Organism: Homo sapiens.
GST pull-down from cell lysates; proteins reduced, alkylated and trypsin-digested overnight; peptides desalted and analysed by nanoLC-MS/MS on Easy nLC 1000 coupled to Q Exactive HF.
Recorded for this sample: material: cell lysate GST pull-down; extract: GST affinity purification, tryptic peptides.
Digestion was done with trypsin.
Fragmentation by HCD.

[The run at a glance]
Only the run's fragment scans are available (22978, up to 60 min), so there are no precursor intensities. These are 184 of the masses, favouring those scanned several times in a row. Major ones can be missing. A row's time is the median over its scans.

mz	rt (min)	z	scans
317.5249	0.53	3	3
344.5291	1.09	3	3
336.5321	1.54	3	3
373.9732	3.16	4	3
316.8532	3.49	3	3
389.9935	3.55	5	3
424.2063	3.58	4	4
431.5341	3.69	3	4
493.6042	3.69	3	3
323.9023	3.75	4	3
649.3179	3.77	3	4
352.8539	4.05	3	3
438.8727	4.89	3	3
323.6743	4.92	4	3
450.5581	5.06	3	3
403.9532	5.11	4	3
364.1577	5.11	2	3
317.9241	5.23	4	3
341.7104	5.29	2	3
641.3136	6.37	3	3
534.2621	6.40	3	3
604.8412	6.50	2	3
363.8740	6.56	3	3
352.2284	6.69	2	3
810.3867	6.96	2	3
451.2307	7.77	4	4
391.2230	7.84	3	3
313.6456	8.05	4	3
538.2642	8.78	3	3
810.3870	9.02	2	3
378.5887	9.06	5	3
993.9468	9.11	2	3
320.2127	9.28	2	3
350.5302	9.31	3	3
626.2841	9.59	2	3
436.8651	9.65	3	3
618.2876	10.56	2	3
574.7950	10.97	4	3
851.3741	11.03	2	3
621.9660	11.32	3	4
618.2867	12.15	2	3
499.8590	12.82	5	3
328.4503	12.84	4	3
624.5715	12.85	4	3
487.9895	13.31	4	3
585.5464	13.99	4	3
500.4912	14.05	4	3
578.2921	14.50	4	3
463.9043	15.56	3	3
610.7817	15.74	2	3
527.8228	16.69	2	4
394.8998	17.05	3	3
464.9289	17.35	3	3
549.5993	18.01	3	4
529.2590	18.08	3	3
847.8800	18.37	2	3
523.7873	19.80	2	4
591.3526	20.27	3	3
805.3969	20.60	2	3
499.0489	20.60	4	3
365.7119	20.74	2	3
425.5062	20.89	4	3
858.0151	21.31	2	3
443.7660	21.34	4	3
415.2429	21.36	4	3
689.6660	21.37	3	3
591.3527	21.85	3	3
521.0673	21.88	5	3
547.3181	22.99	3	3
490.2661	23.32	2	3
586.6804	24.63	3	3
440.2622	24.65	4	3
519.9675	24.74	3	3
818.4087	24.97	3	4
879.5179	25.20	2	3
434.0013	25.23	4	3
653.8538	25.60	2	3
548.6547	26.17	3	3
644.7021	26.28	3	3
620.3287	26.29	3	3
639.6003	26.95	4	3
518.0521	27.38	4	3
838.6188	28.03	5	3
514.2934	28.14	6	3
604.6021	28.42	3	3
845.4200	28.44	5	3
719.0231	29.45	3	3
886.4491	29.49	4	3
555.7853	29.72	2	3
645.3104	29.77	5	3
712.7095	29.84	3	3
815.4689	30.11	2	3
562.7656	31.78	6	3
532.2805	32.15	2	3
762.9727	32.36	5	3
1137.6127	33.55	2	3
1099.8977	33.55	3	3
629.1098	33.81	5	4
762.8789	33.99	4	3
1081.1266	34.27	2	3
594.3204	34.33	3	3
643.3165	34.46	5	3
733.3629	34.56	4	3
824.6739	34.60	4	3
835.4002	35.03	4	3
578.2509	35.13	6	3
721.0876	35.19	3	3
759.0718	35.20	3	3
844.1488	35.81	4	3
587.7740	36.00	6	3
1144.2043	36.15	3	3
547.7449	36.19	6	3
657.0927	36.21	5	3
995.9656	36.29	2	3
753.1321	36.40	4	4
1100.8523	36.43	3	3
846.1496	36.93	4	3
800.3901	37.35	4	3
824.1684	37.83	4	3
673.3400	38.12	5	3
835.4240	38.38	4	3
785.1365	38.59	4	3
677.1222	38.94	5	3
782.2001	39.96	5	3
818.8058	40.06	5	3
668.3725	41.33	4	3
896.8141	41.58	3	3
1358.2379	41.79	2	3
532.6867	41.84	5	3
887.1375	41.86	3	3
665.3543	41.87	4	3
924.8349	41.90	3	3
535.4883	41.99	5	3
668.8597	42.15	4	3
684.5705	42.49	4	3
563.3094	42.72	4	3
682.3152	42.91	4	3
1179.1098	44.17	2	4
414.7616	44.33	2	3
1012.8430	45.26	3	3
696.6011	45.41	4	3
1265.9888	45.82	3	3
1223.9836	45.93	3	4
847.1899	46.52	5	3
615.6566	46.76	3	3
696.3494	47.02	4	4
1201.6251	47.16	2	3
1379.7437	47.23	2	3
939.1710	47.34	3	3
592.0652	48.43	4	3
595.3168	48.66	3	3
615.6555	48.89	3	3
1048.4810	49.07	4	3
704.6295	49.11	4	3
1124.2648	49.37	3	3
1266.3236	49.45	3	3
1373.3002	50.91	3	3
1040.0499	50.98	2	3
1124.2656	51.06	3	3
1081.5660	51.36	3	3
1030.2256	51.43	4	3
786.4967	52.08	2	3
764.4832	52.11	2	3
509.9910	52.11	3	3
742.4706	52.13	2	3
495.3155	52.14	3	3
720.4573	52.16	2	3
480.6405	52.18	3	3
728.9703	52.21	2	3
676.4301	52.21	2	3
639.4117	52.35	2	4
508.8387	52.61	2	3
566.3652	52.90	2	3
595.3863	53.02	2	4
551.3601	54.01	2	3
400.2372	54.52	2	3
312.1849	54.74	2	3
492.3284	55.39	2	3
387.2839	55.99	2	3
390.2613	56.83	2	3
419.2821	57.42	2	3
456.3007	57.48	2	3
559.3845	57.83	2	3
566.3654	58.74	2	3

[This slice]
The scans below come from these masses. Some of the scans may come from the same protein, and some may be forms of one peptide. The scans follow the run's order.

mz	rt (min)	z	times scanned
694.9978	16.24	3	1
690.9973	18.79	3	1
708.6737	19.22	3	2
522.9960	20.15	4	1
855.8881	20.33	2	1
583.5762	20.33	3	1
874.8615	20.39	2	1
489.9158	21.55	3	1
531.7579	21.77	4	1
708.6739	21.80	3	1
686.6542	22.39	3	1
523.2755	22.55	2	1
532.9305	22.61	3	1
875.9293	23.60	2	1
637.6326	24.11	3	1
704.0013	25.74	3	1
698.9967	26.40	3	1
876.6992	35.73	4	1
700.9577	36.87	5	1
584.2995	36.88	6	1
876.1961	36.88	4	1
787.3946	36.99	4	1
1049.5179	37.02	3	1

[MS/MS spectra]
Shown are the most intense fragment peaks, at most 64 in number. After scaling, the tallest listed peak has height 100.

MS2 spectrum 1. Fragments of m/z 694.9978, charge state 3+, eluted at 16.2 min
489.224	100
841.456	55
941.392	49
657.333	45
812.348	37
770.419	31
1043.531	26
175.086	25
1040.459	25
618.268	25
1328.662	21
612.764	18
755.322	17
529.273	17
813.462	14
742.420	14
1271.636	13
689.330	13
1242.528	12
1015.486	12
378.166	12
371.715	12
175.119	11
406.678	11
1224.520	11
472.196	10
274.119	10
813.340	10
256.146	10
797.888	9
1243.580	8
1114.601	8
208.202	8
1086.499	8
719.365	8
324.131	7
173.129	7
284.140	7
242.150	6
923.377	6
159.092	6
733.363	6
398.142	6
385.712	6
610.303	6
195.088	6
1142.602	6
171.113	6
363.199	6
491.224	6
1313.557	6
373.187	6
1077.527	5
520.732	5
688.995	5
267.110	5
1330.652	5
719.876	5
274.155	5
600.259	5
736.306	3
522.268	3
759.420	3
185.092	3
Best match: SIRGDQIAW(+15.99)VEGHEPGC(+57.02)R
Certainty: highly likely
Annotated peaks: y1 at 175.119 | y4 at 489.224 | y5 at 618.268 | y6 at 755.322 | y6++ at 378.166 | y7 at 812.348 | y7++ at 406.678 | y8 at 941.392 | y9 at 1040.459 | y9++ at 520.732 | y10 at 1242.528 | b5 at 529.273 | b6 at 657.333 | b7 at 770.419 | b7++ at 385.712 | b8 at 841.456 | b9 at 1043.531 | b9++ at 522.268 | b10 at 1142.602 | b11 at 1271.636 | b12 at 1328.662 | b13++ at 733.363 | b14++ at 797.888 | y4-NH3 at 472.196 | y5-H2O at 600.259 | y8-H2O at 923.377 | y10-H2O at 1224.520 | y10-H2O++ at 612.764 | a2 at 173.129 | a7 at 742.420 | a8 at 813.462 | a10 at 1114.601 | parent-H2O+++ at 688.995 | parent-NH3+++ at 689.330 | int. GH at 195.088 | int. QI at 242.150 | int. HE at 267.110 | int. AW(+15.99) at 274.119 | int. EGH at 324.131 | int. AW(+15.99)V at 373.187 | imm(W) at 159.092

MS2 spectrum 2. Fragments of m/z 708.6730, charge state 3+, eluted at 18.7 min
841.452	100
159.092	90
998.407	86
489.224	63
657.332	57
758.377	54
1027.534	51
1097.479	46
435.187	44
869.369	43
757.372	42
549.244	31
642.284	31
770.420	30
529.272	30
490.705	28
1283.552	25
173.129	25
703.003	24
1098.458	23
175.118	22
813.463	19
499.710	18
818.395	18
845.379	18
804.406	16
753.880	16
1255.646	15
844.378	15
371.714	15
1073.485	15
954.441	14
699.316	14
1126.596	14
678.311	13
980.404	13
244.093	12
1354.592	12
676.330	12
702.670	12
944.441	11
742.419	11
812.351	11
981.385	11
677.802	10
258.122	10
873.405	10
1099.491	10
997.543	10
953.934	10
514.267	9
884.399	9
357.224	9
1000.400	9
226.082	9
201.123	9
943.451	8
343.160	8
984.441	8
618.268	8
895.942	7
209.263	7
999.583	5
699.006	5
Compared with scan 1, the neutral mass is about 41.03 Da heavier. The peaks in common include scan 1's b5, b6, b7, b8, y1, y4 and y5. Shifted by that mass, divided by the ion's charge: that scan's b13++ to 753.880, b14++ to 818.395, y10 to 1283.552.
Best match: SIRGDQIAWVEGH(+57.02)EPGC(+57.02)R
Certainty: highly likely
Annotated peaks: y1 at 175.118 | y4 at 489.224 | y5 at 618.268 | y6 at 812.351 | y7 at 869.369 | y7++ at 435.187 | y8 at 998.407 | y8++ at 499.710 | y9 at 1097.479 | y9++ at 549.244 | y10 at 1283.552 | y10++ at 642.284 | y11 at 1354.592 | y11++ at 677.802 | y15++ at 884.399 | b2 at 201.123 | b3 at 357.224 | b5 at 529.272 | b6 at 657.332 | b7 at 770.420 | b8 at 841.452 | b9 at 1027.534 | b9++ at 514.267 | b10 at 1126.596 | b11 at 1255.646 | b13++ at 753.880 | b14++ at 818.395 | y8-H2O at 980.404 | y8-NH3 at 981.385 | y8-H2O++ at 490.705 | y16-NH3++ at 953.934 | a2 at 173.129 | a7 at 742.419 | a8 at 813.463 | parent-H2O+++ at 702.670 | parent-NH3+++ at 703.003 | int. DQ at 244.093 | int. AW at 258.122 | imm(W) at 159.092 | y16-NH3++ M+1 at 954.441

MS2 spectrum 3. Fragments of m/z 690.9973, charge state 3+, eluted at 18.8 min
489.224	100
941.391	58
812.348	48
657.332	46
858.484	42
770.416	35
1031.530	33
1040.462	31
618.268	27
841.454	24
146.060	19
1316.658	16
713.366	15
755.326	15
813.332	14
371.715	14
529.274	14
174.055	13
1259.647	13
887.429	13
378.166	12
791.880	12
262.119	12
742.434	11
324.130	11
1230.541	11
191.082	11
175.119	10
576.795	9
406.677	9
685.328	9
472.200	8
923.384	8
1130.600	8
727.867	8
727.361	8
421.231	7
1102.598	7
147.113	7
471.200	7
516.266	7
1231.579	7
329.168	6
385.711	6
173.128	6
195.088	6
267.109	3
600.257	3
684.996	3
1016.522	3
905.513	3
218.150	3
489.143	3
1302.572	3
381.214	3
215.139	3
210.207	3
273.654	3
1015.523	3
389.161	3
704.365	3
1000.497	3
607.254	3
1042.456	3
Relative to scan 2, the neutral mass is about 53.03 Da lighter. Recurring here: scan 2's b5, b6, b7, b8, y1, y4 and y5. Moved by the same mass, divided by the ion's charge: scan 2's b13++ to 727.361, b14++ to 791.880, y10 to 1230.541.
Best match: SIRGDQIAW(+3.99)VEGHEPGC(+57.02)R
Certainty: highly likely
Annotated peaks: y1 at 175.119 | y4 at 489.224 | y5 at 618.268 | y6 at 755.326 | y6++ at 378.166 | y7 at 812.348 | y7++ at 406.677 | y8 at 941.391 | y8++ at 471.200 | y9 at 1040.462 | y10 at 1230.541 | b5 at 529.274 | b6 at 657.332 | b6++ at 329.168 | b7 at 770.416 | b7++ at 385.711 | b8 at 841.454 | b8++ at 421.231 | b9 at 1031.530 | b9++ at 516.266 | b10 at 1130.600 | b11 at 1259.647 | b12 at 1316.658 | b13++ at 727.361 | b14++ at 791.880 | y4-NH3 at 472.200 | y5-H2O at 600.257 | y8-H2O at 923.384 | y10-NH3++ at 607.254 | a2 at 173.128 | a10 at 1102.598 | parent-H2O+++ at 684.996 | parent-NH3+++ at 685.328 | int. GH at 195.088 | int. AW(+3.99) at 262.119 | int. HE at 267.109 | int. EGH at 324.130 | b13++ M+1 at 727.867

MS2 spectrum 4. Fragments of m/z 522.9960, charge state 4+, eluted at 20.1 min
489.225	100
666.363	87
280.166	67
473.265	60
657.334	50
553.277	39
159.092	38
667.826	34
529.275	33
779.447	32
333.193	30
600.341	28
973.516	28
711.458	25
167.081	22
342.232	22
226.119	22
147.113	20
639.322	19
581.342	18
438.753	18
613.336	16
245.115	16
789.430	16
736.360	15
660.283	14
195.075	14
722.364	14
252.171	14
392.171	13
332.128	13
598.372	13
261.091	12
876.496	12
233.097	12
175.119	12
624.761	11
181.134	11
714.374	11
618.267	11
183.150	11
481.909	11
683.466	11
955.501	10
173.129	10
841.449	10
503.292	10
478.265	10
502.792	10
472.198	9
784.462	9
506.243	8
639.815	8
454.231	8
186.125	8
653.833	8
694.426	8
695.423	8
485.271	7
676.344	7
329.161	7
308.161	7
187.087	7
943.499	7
Against scan 2, this peptide measures about 35.04 Da lighter. The peaks in common include scan 2's b5, b6, b8, y1, y4 and y5. Shifted by that mass, divided by the ion's charge: scan 2's b13++ to 736.360, y10++ to 624.761, y11++ to 660.283.
Best match: SIRGDQIAWVEGHEPGC(+57.02)R with a sodium ion in place of a proton (+21.982 Da) (unlocalised)
Certainty: highly likely
Annotated peaks: y1 at 175.119 | y3 at 392.171 | y4 at 489.225 | y4++ at 245.115 | y5 at 618.267 | y10++ at 624.761 | y11++ at 660.283 | b5 at 529.275 | b6 at 657.334 | b8 at 841.449 | b11++ at 639.322 | b12++ at 667.826 | b13++ at 736.360 | y4-NH3 at 472.198 | a2 at 173.129 | imm(W) at 159.092

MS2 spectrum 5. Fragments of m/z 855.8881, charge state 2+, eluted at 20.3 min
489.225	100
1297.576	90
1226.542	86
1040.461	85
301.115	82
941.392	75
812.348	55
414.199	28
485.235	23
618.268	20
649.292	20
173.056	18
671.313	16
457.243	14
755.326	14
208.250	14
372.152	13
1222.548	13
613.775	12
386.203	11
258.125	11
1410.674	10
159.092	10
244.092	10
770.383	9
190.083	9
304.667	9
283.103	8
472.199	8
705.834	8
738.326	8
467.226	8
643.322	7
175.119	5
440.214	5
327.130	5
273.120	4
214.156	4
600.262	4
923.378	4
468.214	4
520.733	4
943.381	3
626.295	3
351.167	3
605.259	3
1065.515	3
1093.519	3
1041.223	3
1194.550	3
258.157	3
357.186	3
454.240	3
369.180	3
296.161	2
Relative to scan 2, this peptide measures about 413.24 Da lighter. The peaks in common include scan 2's y1, y4 and y5.
Best match: GDQIAWVEGHEPGC(+57.02)R
Certainty: almost certain
Annotated peaks: y1 at 175.119 | y4 at 489.225 | y5 at 618.268 | y6 at 755.326 | y7 at 812.348 | y8 at 941.392 | y9 at 1040.461 | y9++ at 520.733 | y10 at 1226.542 | y10++ at 613.775 | y11 at 1297.576 | y11++ at 649.292 | y12++ at 705.834 | b2 at 173.056 | b3 at 301.115 | b4 at 414.199 | b5 at 485.235 | b6 at 671.313 | b7 at 770.383 | b11 at 1222.548 | y4-NH3 at 472.199 | y5-H2O at 600.262 | y8-H2O at 923.378 | y10-NH3++ at 605.259 | b3-H2O at 283.103 | b5-H2O at 467.226 | b5-NH3 at 468.214 | a3 at 273.120 | a4 at 386.203 | a5 at 457.243 | a6 at 643.322 | a11 at 1194.550 | int. DQ at 244.092 | int. AW at 258.125 | imm(W) at 159.092

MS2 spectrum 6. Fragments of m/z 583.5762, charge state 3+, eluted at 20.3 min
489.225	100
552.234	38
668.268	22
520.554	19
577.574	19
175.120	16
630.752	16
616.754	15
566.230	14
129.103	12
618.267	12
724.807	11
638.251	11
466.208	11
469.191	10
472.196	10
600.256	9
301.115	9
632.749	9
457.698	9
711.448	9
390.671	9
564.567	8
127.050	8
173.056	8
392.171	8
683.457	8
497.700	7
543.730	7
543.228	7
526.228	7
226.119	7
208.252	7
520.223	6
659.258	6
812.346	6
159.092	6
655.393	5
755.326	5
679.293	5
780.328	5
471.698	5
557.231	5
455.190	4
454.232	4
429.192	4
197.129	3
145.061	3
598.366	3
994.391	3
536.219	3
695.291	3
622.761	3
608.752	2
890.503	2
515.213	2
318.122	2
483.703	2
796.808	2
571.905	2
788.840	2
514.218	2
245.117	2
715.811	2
Compared with scan 5, this peptide measures about 37.95 Da heavier. Recurring here: scan 5's b2, b3, y1, y4, y5, y6 and y7. Moved by the same mass, divided by the ion's charge: that scan's y10++ to 632.749, y11++ to 668.268, y12++ to 724.807.
Best match: GDQIAWVEGHEPGC(+57.02)R plus a calcium ion in place of two protons (+37.947 Da), site not determined
Certainty: highly likely
Annotated peaks: y1 at 175.120 | y3 at 392.171 | y4 at 489.225 | y4++ at 245.117 | y5 at 618.267 | y6 at 755.326 | y7 at 812.346 | y10++ at 632.749 | y11++ at 668.268 | y12++ at 724.807 | y13++ at 788.840 | y13+++ at 526.228 | y14+++ at 564.567 | b2 at 173.056 | b3 at 301.115 | b9 at 994.391 | b10++ at 566.230 | b11++ at 630.752 | y2-NH3 at 318.122 | y4-NH3 at 472.196 | y5-H2O at 600.256 | y11-H2O++ at 659.258 | y12-H2O++ at 715.811 | y13-NH3++ at 780.328 | b10-H2O++ at 557.231 | a2 at 145.061 | parent-H2O+++ at 577.574 | imm(W) at 159.092

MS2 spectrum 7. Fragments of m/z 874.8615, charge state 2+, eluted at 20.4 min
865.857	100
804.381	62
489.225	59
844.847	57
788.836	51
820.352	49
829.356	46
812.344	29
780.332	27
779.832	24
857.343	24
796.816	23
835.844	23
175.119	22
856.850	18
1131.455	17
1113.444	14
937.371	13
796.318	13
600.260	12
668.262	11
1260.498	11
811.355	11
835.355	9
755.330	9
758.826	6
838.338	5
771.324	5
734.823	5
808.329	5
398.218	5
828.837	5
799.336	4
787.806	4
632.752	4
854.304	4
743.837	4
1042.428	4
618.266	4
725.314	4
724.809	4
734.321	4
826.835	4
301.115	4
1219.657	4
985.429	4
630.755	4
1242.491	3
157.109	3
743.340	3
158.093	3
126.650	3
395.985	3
Best match: no confident match

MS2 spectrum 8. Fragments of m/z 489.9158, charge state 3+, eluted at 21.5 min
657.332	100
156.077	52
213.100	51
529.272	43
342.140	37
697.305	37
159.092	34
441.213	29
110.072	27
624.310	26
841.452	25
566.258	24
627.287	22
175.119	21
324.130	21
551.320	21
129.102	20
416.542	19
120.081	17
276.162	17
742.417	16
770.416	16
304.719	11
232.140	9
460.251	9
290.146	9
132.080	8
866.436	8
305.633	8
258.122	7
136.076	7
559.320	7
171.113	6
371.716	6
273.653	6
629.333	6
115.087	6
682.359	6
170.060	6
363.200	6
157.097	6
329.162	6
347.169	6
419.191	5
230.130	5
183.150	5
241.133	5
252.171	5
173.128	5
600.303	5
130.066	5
Against scan 2, the neutral mass is about 656.27 Da lighter. Shared peaks include that scan's b5, b6, b7 and b8. Shifted by that mass: that scan's y6 to 156.077 (y1 here), y7 to 213.100 (y2 here), y8 to 342.140 (y3 here), y9 to 441.213 (y4 here), y10 to 627.287 (y5 here).
Best match: SIRGDQIAWVEGH
Certainty: almost certain
Annotated peaks: y1 at 156.077 | y2 at 213.100 | y3 at 342.140 | y4 at 441.213 | y5 at 627.287 | b5 at 529.272 | b6 at 657.332 | b7 at 770.416 | b8 at 841.452 | y3-H2O at 324.130 | a2 at 173.128 | a6 at 629.333 | a7 at 742.417 | int. AW-CO at 230.130 | int. AW at 258.122 | imm(H) at 110.072 | imm(W) at 159.092

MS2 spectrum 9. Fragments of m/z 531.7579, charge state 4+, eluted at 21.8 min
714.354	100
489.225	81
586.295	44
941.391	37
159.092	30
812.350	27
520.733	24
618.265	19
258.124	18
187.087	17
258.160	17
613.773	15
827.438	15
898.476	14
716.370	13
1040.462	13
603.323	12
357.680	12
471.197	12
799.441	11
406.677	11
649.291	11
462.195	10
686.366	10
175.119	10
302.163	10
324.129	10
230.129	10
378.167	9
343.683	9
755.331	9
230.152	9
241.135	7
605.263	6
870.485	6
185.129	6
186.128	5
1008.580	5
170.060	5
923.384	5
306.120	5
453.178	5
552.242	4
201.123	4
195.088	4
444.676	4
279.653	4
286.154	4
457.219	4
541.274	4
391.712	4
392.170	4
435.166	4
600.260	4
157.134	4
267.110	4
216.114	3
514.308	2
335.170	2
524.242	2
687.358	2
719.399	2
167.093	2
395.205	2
Best match: (+57.02)-SIRGDQIAWVEGHEPGC(+57.02)R
Certainty: about even
Other candidates: SIRGD(+57.02)QIAWVEGHEPGC(+57.02)R [less likely]
Annotated peaks, taking the likeliest candidate: y1 at 175.119 | y3 at 392.170 | y4 at 489.225 | y5 at 618.265 | y6 at 755.331 | y6++ at 378.167 | y7 at 812.350 | y7++ at 406.677 | y8 at 941.391 | y8++ at 471.197 | y9 at 1040.462 | y9++ at 520.733 | y10++ at 613.773 | y11++ at 649.291 | b5 at 586.295 | b6 at 714.354 | b6++ at 357.680 | b7 at 827.438 | b8 at 898.476 | y5-H2O at 600.260 | y8-H2O at 923.384 | y8-H2O++ at 462.195 | y10-NH3++ at 605.263 | a2 at 230.152 | a7 at 799.441 | a8 at 870.485 | int. IA-CO at 157.134 | int. GH-CO at 167.093 | int. IA at 185.129 | int. GH at 195.088 | int. AW-CO at 230.129 | int. AW at 258.124 | int. WV-CO at 258.160 | int. HE at 267.110 | int. WV at 286.154 | int. EGH-H2O at 306.120 | int. EGH at 324.129 | int. RGDQ at 457.219 | imm(W) at 159.092

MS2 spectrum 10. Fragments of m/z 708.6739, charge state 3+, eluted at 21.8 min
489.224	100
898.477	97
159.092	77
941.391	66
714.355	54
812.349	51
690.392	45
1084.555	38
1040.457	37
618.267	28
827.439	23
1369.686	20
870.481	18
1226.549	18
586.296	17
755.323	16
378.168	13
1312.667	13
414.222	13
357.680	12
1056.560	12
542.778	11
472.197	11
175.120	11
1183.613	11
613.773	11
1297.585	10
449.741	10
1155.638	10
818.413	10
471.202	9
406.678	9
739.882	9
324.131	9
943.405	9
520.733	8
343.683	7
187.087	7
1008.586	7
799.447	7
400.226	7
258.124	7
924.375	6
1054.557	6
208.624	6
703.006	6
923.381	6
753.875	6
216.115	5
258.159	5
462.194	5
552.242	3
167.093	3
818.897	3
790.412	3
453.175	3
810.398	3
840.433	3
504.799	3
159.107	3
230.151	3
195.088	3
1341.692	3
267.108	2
Best match: (+57.02)-SIRGDQIAWVEGHEPGC(+57.02)R
Certainty: less likely
Other candidates: SIRGD(+57.02)QIAWVEGHEPGC(+57.02)R [less likely]
Annotated peaks, taking the likeliest candidate: y1 at 175.120 | y4 at 489.224 | y5 at 618.267 | y6 at 755.323 | y6++ at 378.168 | y7 at 812.349 | y7++ at 406.678 | y8 at 941.391 | y8++ at 471.202 | y9 at 1040.457 | y9++ at 520.733 | y10 at 1226.549 | y10++ at 613.773 | y11 at 1297.585 | b5 at 586.296 | b6 at 714.355 | b6++ at 357.680 | b7 at 827.439 | b7++ at 414.222 | b8 at 898.477 | b8++ at 449.741 | b9 at 1084.555 | b9++ at 542.778 | b10 at 1183.613 | b11 at 1312.667 | b12 at 1369.686 | b13++ at 753.875 | y4-NH3 at 472.197 | y8-H2O at 923.381 | y8-H2O++ at 462.194 | a2 at 230.151 | a7 at 799.447 | a8 at 870.481 | a9 at 1056.560 | a12 at 1341.692 | parent-NH3+++ at 703.006 | int. GH-CO at 167.093 | int. GH at 195.088 | int. AW at 258.124 | int. HE at 267.108 | int. EGH at 324.131 | int. EGHE at 453.175 | imm(W) at 159.092

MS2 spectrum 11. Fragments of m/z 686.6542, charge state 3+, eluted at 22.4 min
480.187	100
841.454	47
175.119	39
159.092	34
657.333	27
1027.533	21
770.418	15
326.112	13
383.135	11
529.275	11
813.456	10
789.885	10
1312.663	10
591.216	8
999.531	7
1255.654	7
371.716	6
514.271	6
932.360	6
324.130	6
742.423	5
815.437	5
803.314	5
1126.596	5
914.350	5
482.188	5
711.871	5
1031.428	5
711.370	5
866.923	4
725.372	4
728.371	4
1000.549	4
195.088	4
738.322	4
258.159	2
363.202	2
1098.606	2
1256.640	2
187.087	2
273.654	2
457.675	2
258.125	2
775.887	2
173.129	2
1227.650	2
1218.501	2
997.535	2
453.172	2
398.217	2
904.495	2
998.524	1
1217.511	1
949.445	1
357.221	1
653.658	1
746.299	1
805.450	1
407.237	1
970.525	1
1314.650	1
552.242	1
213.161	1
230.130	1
Compared with scan 2, this peptide measures about 66.06 Da lighter. Shared peaks include that scan's b6, b7, b8, b9, b9++, b10, b11 and y1. Shifted by that mass: scan 2's y6 to 746.299, y7 to 803.314, y8 to 932.360, y9 to 1031.428, y10 to 1217.511.
Best match: SIRGDQIAWVEGHEPGC(+47.98)R
Certainty: highly likely
Annotated peaks: y1 at 175.119 | y2 at 326.112 | y3 at 383.135 | y4 at 480.187 | y6 at 746.299 | y7 at 803.314 | y8 at 932.360 | y9 at 1031.428 | y10 at 1217.511 | b3 at 357.221 | b5 at 529.275 | b6 at 657.333 | b7 at 770.418 | b8 at 841.454 | b9 at 1027.533 | b9++ at 514.271 | b10 at 1126.596 | b11 at 1255.654 | b12 at 1312.663 | b13++ at 725.372 | b14++ at 789.885 | b16++ at 866.923 | y5-H2O at 591.216 | y8-H2O at 914.350 | y8-H2O++ at 457.675 | a2 at 173.129 | a7 at 742.423 | a8 at 813.456 | a10 at 1098.606 | a11 at 1227.650 | int. GH at 195.088 | int. AW-CO at 230.130 | int. AW at 258.125 | int. EGH at 324.130 | int. EGHE at 453.172 | imm(W) at 159.092

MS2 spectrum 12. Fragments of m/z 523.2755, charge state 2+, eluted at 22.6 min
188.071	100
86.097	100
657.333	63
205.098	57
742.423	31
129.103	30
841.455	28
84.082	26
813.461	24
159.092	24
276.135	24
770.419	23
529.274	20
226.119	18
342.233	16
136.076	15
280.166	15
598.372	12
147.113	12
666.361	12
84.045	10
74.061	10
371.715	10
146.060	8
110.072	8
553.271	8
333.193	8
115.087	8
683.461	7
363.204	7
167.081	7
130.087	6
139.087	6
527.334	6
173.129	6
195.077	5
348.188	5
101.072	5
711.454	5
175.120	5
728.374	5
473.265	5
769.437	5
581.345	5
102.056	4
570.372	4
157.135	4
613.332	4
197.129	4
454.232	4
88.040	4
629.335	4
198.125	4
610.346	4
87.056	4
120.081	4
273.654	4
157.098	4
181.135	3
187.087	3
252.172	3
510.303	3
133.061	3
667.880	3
Relative to scan 8, this peptide measures about 422.19 Da lighter. Recurring here: that scan's b5, b6, b7 and b8. Moved by the same mass: that scan's y5 to 205.098 (y1 here).
Best match: SIRGDQIAW
Certainty: highly likely
Annotated peaks: y1 at 205.098 | y2 at 276.135 | b5 at 529.274 | b6 at 657.333 | b7 at 770.419 | b8 at 841.455 | y1-H2O at 187.087 | a2 at 173.129 | a6 at 629.335 | a7 at 742.423 | a8 at 813.461 | imm(Q-NH3) at 84.045 | imm(L/I) at 86.097 | imm(D) at 88.040 | imm(Q) at 101.072 | imm(W) at 159.092

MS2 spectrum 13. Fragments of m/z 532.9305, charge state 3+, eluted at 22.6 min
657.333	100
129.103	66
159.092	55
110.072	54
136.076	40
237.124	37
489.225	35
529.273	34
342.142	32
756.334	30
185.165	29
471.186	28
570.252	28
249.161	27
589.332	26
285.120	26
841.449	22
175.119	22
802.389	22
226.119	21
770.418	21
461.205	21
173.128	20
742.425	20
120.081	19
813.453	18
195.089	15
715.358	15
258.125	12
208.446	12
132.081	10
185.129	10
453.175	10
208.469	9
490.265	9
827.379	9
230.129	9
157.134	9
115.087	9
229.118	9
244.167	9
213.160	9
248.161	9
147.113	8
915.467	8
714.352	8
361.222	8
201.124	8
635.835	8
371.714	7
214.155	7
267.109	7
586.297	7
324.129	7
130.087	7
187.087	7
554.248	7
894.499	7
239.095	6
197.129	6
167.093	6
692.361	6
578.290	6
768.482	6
Relative to scan 8, this peptide measures about 129.04 Da heavier. Shared peaks include that scan's b5, b6, b7 and b8. Moved by the same mass: that scan's y1 to 285.120 (y2 here), y2 to 342.142 (y3 here), y3 to 471.186 (y4 here), y4 to 570.252 (y5 here), y5 to 756.334 (y6 here).
Best match: SIRGDQIAWVEGHE
Certainty: almost certain
Annotated peaks: y2 at 285.120 | y3 at 342.142 | y4 at 471.186 | y5 at 570.252 | y6 at 756.334 | b2 at 201.124 | b5 at 529.273 | b6 at 657.333 | b7 at 770.418 | b8 at 841.449 | y2-H2O at 267.109 | y3-H2O at 324.129 | y4-H2O at 453.175 | a2 at 173.128 | a7 at 742.425 | int. IA-CO at 157.134 | int. GH-CO at 167.093 | int. IA at 185.129 | int. GH at 195.089 | int. VE at 229.118 | int. AW-CO at 230.129 | int. AW at 258.125 | imm(H) at 110.072 | imm(W) at 159.092

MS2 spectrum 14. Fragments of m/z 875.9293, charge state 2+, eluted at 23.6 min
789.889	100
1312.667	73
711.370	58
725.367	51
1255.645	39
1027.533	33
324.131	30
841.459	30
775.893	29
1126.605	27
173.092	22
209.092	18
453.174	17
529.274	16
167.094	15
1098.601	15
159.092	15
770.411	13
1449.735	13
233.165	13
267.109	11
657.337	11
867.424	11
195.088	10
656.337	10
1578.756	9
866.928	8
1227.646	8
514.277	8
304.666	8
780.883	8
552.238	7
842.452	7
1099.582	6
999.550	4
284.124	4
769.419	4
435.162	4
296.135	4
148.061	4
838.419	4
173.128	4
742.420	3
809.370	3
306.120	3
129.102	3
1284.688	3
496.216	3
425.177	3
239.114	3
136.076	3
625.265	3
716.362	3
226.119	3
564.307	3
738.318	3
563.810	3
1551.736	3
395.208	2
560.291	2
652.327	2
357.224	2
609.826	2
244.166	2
Compared with scan 13, the neutral mass is about 154.07 Da heavier. Shared peaks include that scan's b5, b6, b7 and b8. Moved by the same mass: that scan's y3 to 496.216 (y5 here), y4 to 625.265 (y6 here).
Best match: SIRGDQIAWVEGHEPG
Certainty: almost certain
Annotated peaks: y2 at 173.092 | y5 at 496.216 | y6 at 625.265 | b3 at 357.224 | b5 at 529.274 | b6 at 657.337 | b7 at 770.411 | b8 at 841.459 | b9 at 1027.533 | b9++ at 514.277 | b10 at 1126.605 | b10++ at 563.810 | b11 at 1255.645 | b12 at 1312.667 | b13 at 1449.735 | b13++ at 725.367 | b14 at 1578.756 | b14++ at 789.889 | b15++ at 838.419 | y3-H2O at 284.124 | b13-H2O++ at 716.362 | b14-H2O++ at 780.883 | a2 at 173.128 | a7 at 742.420 | a10 at 1098.601 | a11 at 1227.646 | parent-H2O++ at 866.928 | parent-NH3++ at 867.424 | int. GH-CO at 167.094 | int. GH at 195.088 | int. HE-CO at 239.114 | int. HE at 267.109 | int. EGH-H2O at 306.120 | int. EGH at 324.131 | int. EGHE at 453.174 | imm(W) at 159.092 | b10++ M+1 at 564.307

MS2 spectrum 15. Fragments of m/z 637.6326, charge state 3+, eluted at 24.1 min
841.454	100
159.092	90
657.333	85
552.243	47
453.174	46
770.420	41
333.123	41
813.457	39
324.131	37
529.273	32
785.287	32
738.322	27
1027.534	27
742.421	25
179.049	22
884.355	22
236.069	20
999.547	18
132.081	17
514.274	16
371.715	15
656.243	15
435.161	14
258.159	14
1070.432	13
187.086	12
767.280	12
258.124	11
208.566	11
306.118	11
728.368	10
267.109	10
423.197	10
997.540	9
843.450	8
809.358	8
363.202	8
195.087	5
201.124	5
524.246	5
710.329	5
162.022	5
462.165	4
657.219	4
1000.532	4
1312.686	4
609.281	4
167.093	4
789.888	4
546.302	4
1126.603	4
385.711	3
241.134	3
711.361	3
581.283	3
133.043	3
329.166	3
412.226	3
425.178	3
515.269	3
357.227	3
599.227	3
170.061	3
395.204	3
Compared with scan 14, the neutral mass is about 160.03 Da heavier. Shared peaks include that scan's b6, b7, b8, b9, b9++, b10, b12 and b14++. Shifted by that mass: scan 14's y2 to 333.123 (y3 here), y5 to 656.243 (y6 here), y6 to 785.287 (y7 here).
Best match: SIRGDQIAWVEGHEPGC(+57.02)
Certainty: almost certain
Annotated peaks: y1 at 179.049 | y2 at 236.069 | y3 at 333.123 | y4 at 462.165 | y5 at 599.227 | y6 at 656.243 | y7 at 785.287 | y8 at 884.355 | y9 at 1070.432 | b2 at 201.124 | b3 at 357.227 | b5 at 529.273 | b6 at 657.333 | b6++ at 329.166 | b7 at 770.420 | b7++ at 385.711 | b8 at 841.454 | b9 at 1027.534 | b9++ at 514.274 | b10 at 1126.603 | b12 at 1312.686 | b14++ at 789.888 | y7-H2O at 767.280 | b8-H2O++ at 412.226 | a7 at 742.421 | a8 at 813.457 | int. GH-CO at 167.093 | int. GH at 195.087 | int. AW at 258.124 | int. HE at 267.109 | int. EGH-H2O at 306.118 | int. EGH at 324.131 | int. VEGH at 423.197 | int. EGHE at 453.174 | imm(C(cam)) at 133.043 | imm(W) at 159.092

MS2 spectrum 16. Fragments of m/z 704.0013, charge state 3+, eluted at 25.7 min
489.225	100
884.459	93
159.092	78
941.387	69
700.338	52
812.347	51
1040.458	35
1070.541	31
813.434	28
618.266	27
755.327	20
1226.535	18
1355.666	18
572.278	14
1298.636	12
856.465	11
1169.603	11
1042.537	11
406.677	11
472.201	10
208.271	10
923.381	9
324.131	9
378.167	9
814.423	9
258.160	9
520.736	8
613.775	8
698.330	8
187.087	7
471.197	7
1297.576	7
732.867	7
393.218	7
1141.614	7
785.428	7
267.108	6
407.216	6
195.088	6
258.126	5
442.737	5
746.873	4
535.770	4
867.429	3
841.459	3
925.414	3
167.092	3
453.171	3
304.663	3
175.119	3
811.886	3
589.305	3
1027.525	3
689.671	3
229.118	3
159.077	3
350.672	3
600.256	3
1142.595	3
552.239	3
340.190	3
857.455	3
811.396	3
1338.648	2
Compared with scan 2, this peptide measures about 14.02 Da lighter. Shared peaks include scan 2's y1, y4 and y5. Shifted by that mass, divided by the ion's charge: that scan's b13++ to 746.873, b14++ to 811.396.
Best match: (+43.01)-SIRGDQIAWVEGHEPGC(+57.02)R
Certainty: more likely than not
Annotated peaks: y1 at 175.119 | y4 at 489.225 | y5 at 618.266 | y6 at 755.327 | y6++ at 378.167 | y7 at 812.347 | y7++ at 406.677 | y8 at 941.387 | y8++ at 471.197 | y9 at 1040.458 | y9++ at 520.736 | y10 at 1226.535 | y10++ at 613.775 | y11 at 1297.576 | b5 at 572.278 | b6 at 700.338 | b6++ at 350.672 | b7 at 813.434 | b7++ at 407.216 | b8 at 884.459 | b8++ at 442.737 | b9 at 1070.541 | b9++ at 535.770 | b10 at 1169.603 | b11 at 1298.636 | b12 at 1355.666 | b13++ at 746.873 | b14++ at 811.396 | y4-NH3 at 472.201 | y5-H2O at 600.256 | y8-H2O at 923.381 | y16-NH3++ at 925.414 | b8-NH3 at 867.429 | b12-NH3 at 1338.648 | a7 at 785.428 | a8 at 856.465 | a9 at 1042.537 | a10 at 1141.614 | parent-NH3+++ at 698.330 | int. GH-CO at 167.092 | int. GH at 195.088 | int. VE at 229.118 | int. AW at 258.126 | int. HE at 267.108 | int. EGH at 324.131 | int. EGHE at 453.171 | imm(W) at 159.092

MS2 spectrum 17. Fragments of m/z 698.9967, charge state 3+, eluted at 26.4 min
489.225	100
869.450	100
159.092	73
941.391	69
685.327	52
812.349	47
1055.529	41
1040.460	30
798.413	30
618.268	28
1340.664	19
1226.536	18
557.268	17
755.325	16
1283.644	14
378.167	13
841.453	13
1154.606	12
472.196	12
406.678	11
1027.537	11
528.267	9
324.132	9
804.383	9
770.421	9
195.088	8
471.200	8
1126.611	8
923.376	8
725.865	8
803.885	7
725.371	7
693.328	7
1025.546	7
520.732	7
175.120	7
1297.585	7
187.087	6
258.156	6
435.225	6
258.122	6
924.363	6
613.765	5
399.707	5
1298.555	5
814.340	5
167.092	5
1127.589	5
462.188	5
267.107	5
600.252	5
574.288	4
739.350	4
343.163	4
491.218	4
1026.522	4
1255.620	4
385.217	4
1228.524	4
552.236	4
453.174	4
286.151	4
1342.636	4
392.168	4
Best match: (+27.99)-SIRGDQIAWVEGHEPGC(+57.02)R
Certainty: about even
Other candidates: S(+27.99)IRGDQIAWVEGHEPGC(+57.02)R [less likely]
Annotated peaks, taking the likeliest candidate: y1 at 175.120 | y3 at 392.168 | y4 at 489.225 | y5 at 618.268 | y6 at 755.325 | y6++ at 378.167 | y7 at 812.349 | y7++ at 406.678 | y8 at 941.391 | y8++ at 471.200 | y9 at 1040.460 | y9++ at 520.732 | y10 at 1226.536 | y10++ at 613.765 | y11 at 1297.585 | b3 at 385.217 | b5 at 557.268 | b6 at 685.327 | b6++ at 343.163 | b7 at 798.413 | b7++ at 399.707 | b8 at 869.450 | b8++ at 435.225 | b9 at 1055.529 | b9++ at 528.267 | b10 at 1154.606 | b11 at 1283.644 | b12 at 1340.664 | b14++ at 803.885 | y4-NH3 at 472.196 | y5-H2O at 600.252 | y8-H2O at 923.376 | y8-NH3 at 924.363 | y8-H2O++ at 462.188 | a7 at 770.421 | a8 at 841.453 | a9 at 1027.537 | parent-NH3+++ at 693.328 | int. GH-CO at 167.092 | int. GH at 195.088 | int. AW at 258.122 | int. HE at 267.107 | int. EGH at 324.132 | int. EGHE at 453.174 | imm(W) at 159.092 | b14++ M+1 at 804.383

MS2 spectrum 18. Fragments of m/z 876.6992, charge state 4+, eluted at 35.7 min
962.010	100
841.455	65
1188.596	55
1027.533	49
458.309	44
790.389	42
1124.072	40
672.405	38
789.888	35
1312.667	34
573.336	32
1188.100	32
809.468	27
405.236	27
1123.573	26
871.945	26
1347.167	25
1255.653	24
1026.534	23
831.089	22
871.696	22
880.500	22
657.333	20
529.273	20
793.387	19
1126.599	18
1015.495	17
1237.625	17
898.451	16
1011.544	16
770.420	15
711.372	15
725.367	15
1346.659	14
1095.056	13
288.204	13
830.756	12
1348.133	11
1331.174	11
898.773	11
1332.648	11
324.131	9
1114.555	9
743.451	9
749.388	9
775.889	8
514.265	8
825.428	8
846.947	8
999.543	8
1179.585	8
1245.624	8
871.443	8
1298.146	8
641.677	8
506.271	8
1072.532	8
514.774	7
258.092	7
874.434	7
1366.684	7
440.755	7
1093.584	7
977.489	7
Best match: SIRGDQIAWVEGHEPGC(+57.02)RSIGALMAHVDAVIR at M+3
Certainty: almost certain
Annotated peaks: y2 at 288.204 | y4 at 458.309 | y5 at 573.336 | y6 at 672.405 | y7 at 809.468 | y7++ at 405.236 | y8 at 880.500 | y8++ at 440.755 | y9 at 1011.544 | y9++ at 506.271 | y18++ at 962.010 | y18+++ at 641.677 | y19++ at 1026.534 | y20++ at 1095.056 | y21++ at 1123.573 | y21+++ at 749.388 | y22++ at 1188.100 | y23++ at 1237.625 | y23+++ at 825.428 | b5 at 529.273 | b6 at 657.333 | b7 at 770.420 | b8 at 841.455 | b9 at 1027.533 | b9++ at 514.265 | b10 at 1126.599 | b11 at 1255.653 | b12 at 1312.667 | b13++ at 725.367 | b14++ at 789.888 | b23++ at 1245.624 | b23+++ at 830.756 | b24+++ at 874.434 | b25++ at 1346.659 | y21-H2O++ at 1114.555 | y22-NH3++ at 1179.585 | a9 at 999.543 | parent-H2O++++ at 871.443 | parent-NH3++++ at 871.696 | int. EGH at 324.131 | b14++ M+1 at 790.389 | b23+++ M+1 at 831.089 | parent-NH3++++ M+1 at 871.945 | y21++ M+1 at 1124.072 | y22++ M+1 at 1188.596 | b25++ M+1 at 1347.167

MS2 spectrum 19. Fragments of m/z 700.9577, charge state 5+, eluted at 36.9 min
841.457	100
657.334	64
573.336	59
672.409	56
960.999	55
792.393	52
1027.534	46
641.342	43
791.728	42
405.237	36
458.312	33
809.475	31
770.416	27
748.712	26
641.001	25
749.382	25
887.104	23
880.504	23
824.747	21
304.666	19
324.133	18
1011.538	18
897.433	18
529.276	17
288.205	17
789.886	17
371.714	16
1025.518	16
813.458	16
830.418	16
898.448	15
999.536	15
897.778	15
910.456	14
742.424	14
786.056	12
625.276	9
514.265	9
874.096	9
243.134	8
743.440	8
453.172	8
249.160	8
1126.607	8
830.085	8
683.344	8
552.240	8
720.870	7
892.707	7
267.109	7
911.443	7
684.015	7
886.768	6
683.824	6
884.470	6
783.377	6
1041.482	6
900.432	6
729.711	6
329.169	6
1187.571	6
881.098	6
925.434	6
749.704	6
Relative to scan 2, this peptide measures about 1376.75 Da heavier. Recurring here: that scan's b5, b6, b7, b8, b9, b9++ and b10.
Best match: SIRGDQIAWVEGHEPGC(+57.02)RSIGALMAHVDAVIR
Certainty: highly likely
Annotated peaks: y2 at 288.205 | y4 at 458.312 | y5 at 573.336 | y6 at 672.409 | y7 at 809.475 | y7++ at 405.237 | y8 at 880.504 | y9 at 1011.538 | y21+++ at 749.382 | y22+++ at 792.393 | b5 at 529.276 | b6 at 657.334 | b6++ at 329.169 | b7 at 770.416 | b8 at 841.457 | b9 at 1027.534 | b9++ at 514.265 | b10 at 1126.607 | b14++ at 789.886 | a7 at 742.424 | a8 at 813.458 | a9 at 999.536 | int. HE at 267.109 | int. EGH at 324.133 | int. EGHE at 453.172

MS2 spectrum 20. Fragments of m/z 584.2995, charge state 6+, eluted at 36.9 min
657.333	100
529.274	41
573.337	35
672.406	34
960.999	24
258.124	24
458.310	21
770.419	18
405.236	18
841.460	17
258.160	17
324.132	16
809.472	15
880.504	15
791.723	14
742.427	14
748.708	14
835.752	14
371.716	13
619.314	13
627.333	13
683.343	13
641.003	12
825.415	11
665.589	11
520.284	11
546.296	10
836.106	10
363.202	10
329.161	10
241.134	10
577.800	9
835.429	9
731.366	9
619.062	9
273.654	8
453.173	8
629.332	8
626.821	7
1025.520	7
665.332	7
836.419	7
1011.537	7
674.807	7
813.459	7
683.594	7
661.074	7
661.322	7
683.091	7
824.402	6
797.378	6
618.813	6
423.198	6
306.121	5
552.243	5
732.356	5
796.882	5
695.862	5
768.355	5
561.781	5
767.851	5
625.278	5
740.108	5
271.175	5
Same neutral mass as scan 19, at another charge and at about the same time. The peaks in common include that scan's b8, y4, y5, y6, y7, y7++, y8 and y9.
Best match: SIRGDQIAWVEGHEPGC(+57.02)RSIGALMAHVDAVIR
Certainty: highly likely
Annotated peaks: y4 at 458.310 | y5 at 573.337 | y6 at 672.406 | y7 at 809.472 | y7++ at 405.236 | y8 at 880.504 | y9 at 1011.537 | y23+++ at 825.415 | b5 at 529.274 | b6 at 657.333 | b7 at 770.419 | b8 at 841.460 | y2-NH3 at 271.175 | a7 at 742.427 | a8 at 813.459 | int. AW at 258.124 | int. EGH-H2O at 306.121 | int. EGH at 324.132 | int. RGD at 329.161 | int. VEGH at 423.198 | int. EGHE at 453.173

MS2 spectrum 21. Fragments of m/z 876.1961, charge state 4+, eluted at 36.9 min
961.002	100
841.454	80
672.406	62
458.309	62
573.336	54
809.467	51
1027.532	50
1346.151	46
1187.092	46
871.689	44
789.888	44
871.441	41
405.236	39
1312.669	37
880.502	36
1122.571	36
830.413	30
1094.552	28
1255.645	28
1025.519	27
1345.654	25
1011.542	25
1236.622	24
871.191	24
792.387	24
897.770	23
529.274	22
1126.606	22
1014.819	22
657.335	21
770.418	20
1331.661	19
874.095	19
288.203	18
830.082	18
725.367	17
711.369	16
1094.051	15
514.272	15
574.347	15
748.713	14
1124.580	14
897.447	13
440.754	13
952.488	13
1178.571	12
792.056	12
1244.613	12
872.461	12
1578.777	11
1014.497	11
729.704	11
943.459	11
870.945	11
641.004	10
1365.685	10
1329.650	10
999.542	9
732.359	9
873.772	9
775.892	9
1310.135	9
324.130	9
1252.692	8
Best match: SIRGDQIAWVEGHEPGC(+57.02)RSIGALMAHVDAVIR at M+1
Certainty: almost certain
Annotated peaks: y2 at 288.203 | y4 at 458.309 | y5 at 573.336 | y6 at 672.406 | y7 at 809.467 | y7++ at 405.236 | y8 at 880.502 | y8++ at 440.754 | y9 at 1011.542 | y12 at 1252.692 | b5 at 529.274 | b6 at 657.335 | b7 at 770.418 | b8 at 841.454 | b9 at 1027.532 | b9++ at 514.272 | b10 at 1126.606 | b11 at 1255.645 | b12 at 1312.669 | b13++ at 725.367 | b14 at 1578.777 | b14++ at 789.888 | b23-H2O++ at 1236.622 | a9 at 999.542 | parent-H2O++++ at 871.441 | parent-NH3++++ at 871.689 | int. EGH at 324.130

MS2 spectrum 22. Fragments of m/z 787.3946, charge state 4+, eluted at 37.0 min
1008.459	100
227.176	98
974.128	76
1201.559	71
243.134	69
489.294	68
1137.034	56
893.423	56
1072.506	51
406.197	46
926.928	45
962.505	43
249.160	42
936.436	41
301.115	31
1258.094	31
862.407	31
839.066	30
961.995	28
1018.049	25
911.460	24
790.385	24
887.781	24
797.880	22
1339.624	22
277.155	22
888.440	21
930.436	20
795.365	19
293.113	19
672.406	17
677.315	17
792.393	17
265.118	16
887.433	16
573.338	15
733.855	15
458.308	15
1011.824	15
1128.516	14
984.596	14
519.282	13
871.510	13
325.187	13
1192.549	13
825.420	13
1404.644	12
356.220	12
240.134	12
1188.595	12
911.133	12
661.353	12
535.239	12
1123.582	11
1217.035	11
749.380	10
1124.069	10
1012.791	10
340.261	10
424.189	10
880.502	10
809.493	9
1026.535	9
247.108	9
Best match: GDQIAWVEGHEPGC(+57.02)RSIGALMAHVDAVIR at M+2
Certainty: highly likely
Annotated peaks: y4 at 458.308 | y5 at 573.338 | y6 at 672.406 | y8 at 880.502 | y18++ at 961.995 | y19++ at 1026.535 | y21++ at 1123.582 | y21+++ at 749.380 | y22+++ at 792.393 | y23+++ at 825.420 | y24+++ at 887.433 | y25+++ at 911.133 | b3 at 301.115 | y25+++ M+1 at 911.460

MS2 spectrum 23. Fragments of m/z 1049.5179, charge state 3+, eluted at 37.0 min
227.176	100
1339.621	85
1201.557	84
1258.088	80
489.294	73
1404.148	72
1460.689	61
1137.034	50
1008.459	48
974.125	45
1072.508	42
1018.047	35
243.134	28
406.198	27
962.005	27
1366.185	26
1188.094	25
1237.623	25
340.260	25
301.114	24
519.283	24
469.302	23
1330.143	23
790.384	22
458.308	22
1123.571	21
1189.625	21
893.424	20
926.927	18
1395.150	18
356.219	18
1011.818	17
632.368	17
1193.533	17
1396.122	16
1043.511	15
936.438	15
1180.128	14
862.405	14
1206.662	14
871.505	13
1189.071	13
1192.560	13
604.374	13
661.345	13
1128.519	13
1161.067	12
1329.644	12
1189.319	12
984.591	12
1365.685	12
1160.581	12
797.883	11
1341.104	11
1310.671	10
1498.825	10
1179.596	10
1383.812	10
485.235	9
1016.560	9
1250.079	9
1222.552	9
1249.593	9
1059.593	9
Best match: GDQIAWVEGHEPGC(+57.02)RSIGALMAHVDAVIR at M+2
Certainty: highly likely
Annotated peaks: y4 at 458.308 | y18++ at 962.005 | y21++ at 1123.571 | y22++ at 1188.094 | y23++ at 1237.623 | y25++ at 1366.185 | b3 at 301.114 | b5 at 485.235 | b11 at 1222.552

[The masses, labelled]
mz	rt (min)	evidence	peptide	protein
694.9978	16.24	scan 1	SIRGDQIAW(+15.99)VEGHEPGC(+57.02)R	EGLN2
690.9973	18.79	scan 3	SIRGDQIAW(+3.99)VEGHEPGC(+57.02)R	EGLN2
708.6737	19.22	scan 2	SIRGDQIAWVEGH(+57.02)EPGC(+57.02)R	EGLN2
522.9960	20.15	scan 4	SIRGDQIAWVEGHEPGC(+57.02)R with a sodium ion in place of a proton (+21.982 Da); the site is not settled	EGLN2
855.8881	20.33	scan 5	GDQIAWVEGHEPGC(+57.02)R	EGLN2
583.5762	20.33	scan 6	GDQIAWVEGHEPGC(+57.02)R plus a calcium ion in place of two protons (+37.947 Da), site not determined	EGLN2
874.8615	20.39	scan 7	no label	-
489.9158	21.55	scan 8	SIRGDQIAWVEGH	EGLN2
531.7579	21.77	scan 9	(+57.02)-SIRGDQIAWVEGHEPGC(+57.02)R (only a guess)	EGLN2, if the peptide is right
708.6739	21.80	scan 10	(+57.02)-SIRGDQIAWVEGHEPGC(+57.02)R (only a guess)	EGLN2, if the peptide is right
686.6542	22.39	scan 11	SIRGDQIAWVEGHEPGC(+47.98)R	EGLN2
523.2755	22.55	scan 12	SIRGDQIAW	EGLN2
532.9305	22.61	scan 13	SIRGDQIAWVEGHE	EGLN2
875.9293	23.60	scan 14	SIRGDQIAWVEGHEPG	EGLN2
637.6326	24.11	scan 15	SIRGDQIAWVEGHEPGC(+57.02)	EGLN2
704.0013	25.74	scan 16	(+43.01)-SIRGDQIAWVEGHEPGC(+57.02)R (uncertain)	EGLN2, if the peptide is right
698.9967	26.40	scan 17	(+27.99)-SIRGDQIAWVEGHEPGC(+57.02)R (site uncertain)	EGLN2
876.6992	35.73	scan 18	SIRGDQIAWVEGHEPGC(+57.02)RSIGALMAHVDAVIR at M+3	EGLN2
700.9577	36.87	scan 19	SIRGDQIAWVEGHEPGC(+57.02)RSIGALMAHVDAVIR	EGLN2
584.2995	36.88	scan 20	SIRGDQIAWVEGHEPGC(+57.02)RSIGALMAHVDAVIR	EGLN2
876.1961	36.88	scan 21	SIRGDQIAWVEGHEPGC(+57.02)RSIGALMAHVDAVIR at M+1	EGLN2
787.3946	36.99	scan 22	GDQIAWVEGHEPGC(+57.02)RSIGALMAHVDAVIR at M+2	EGLN2
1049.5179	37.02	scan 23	GDQIAWVEGHEPGC(+57.02)RSIGALMAHVDAVIR at M+2	EGLN2

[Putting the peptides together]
- Scans 1, 2, 3, 4, 5, 6, 8, 11, 12, 13, 14, 15, 17, 18, 19, 20, 21, 22 and 23: 9 peptides of Prolyl hydroxylase EGLN2 (EGLN2, Q96KS0). These scans cover residues 234-265 of its 407 residues. Scans 9, 10 and 16 may belong here too.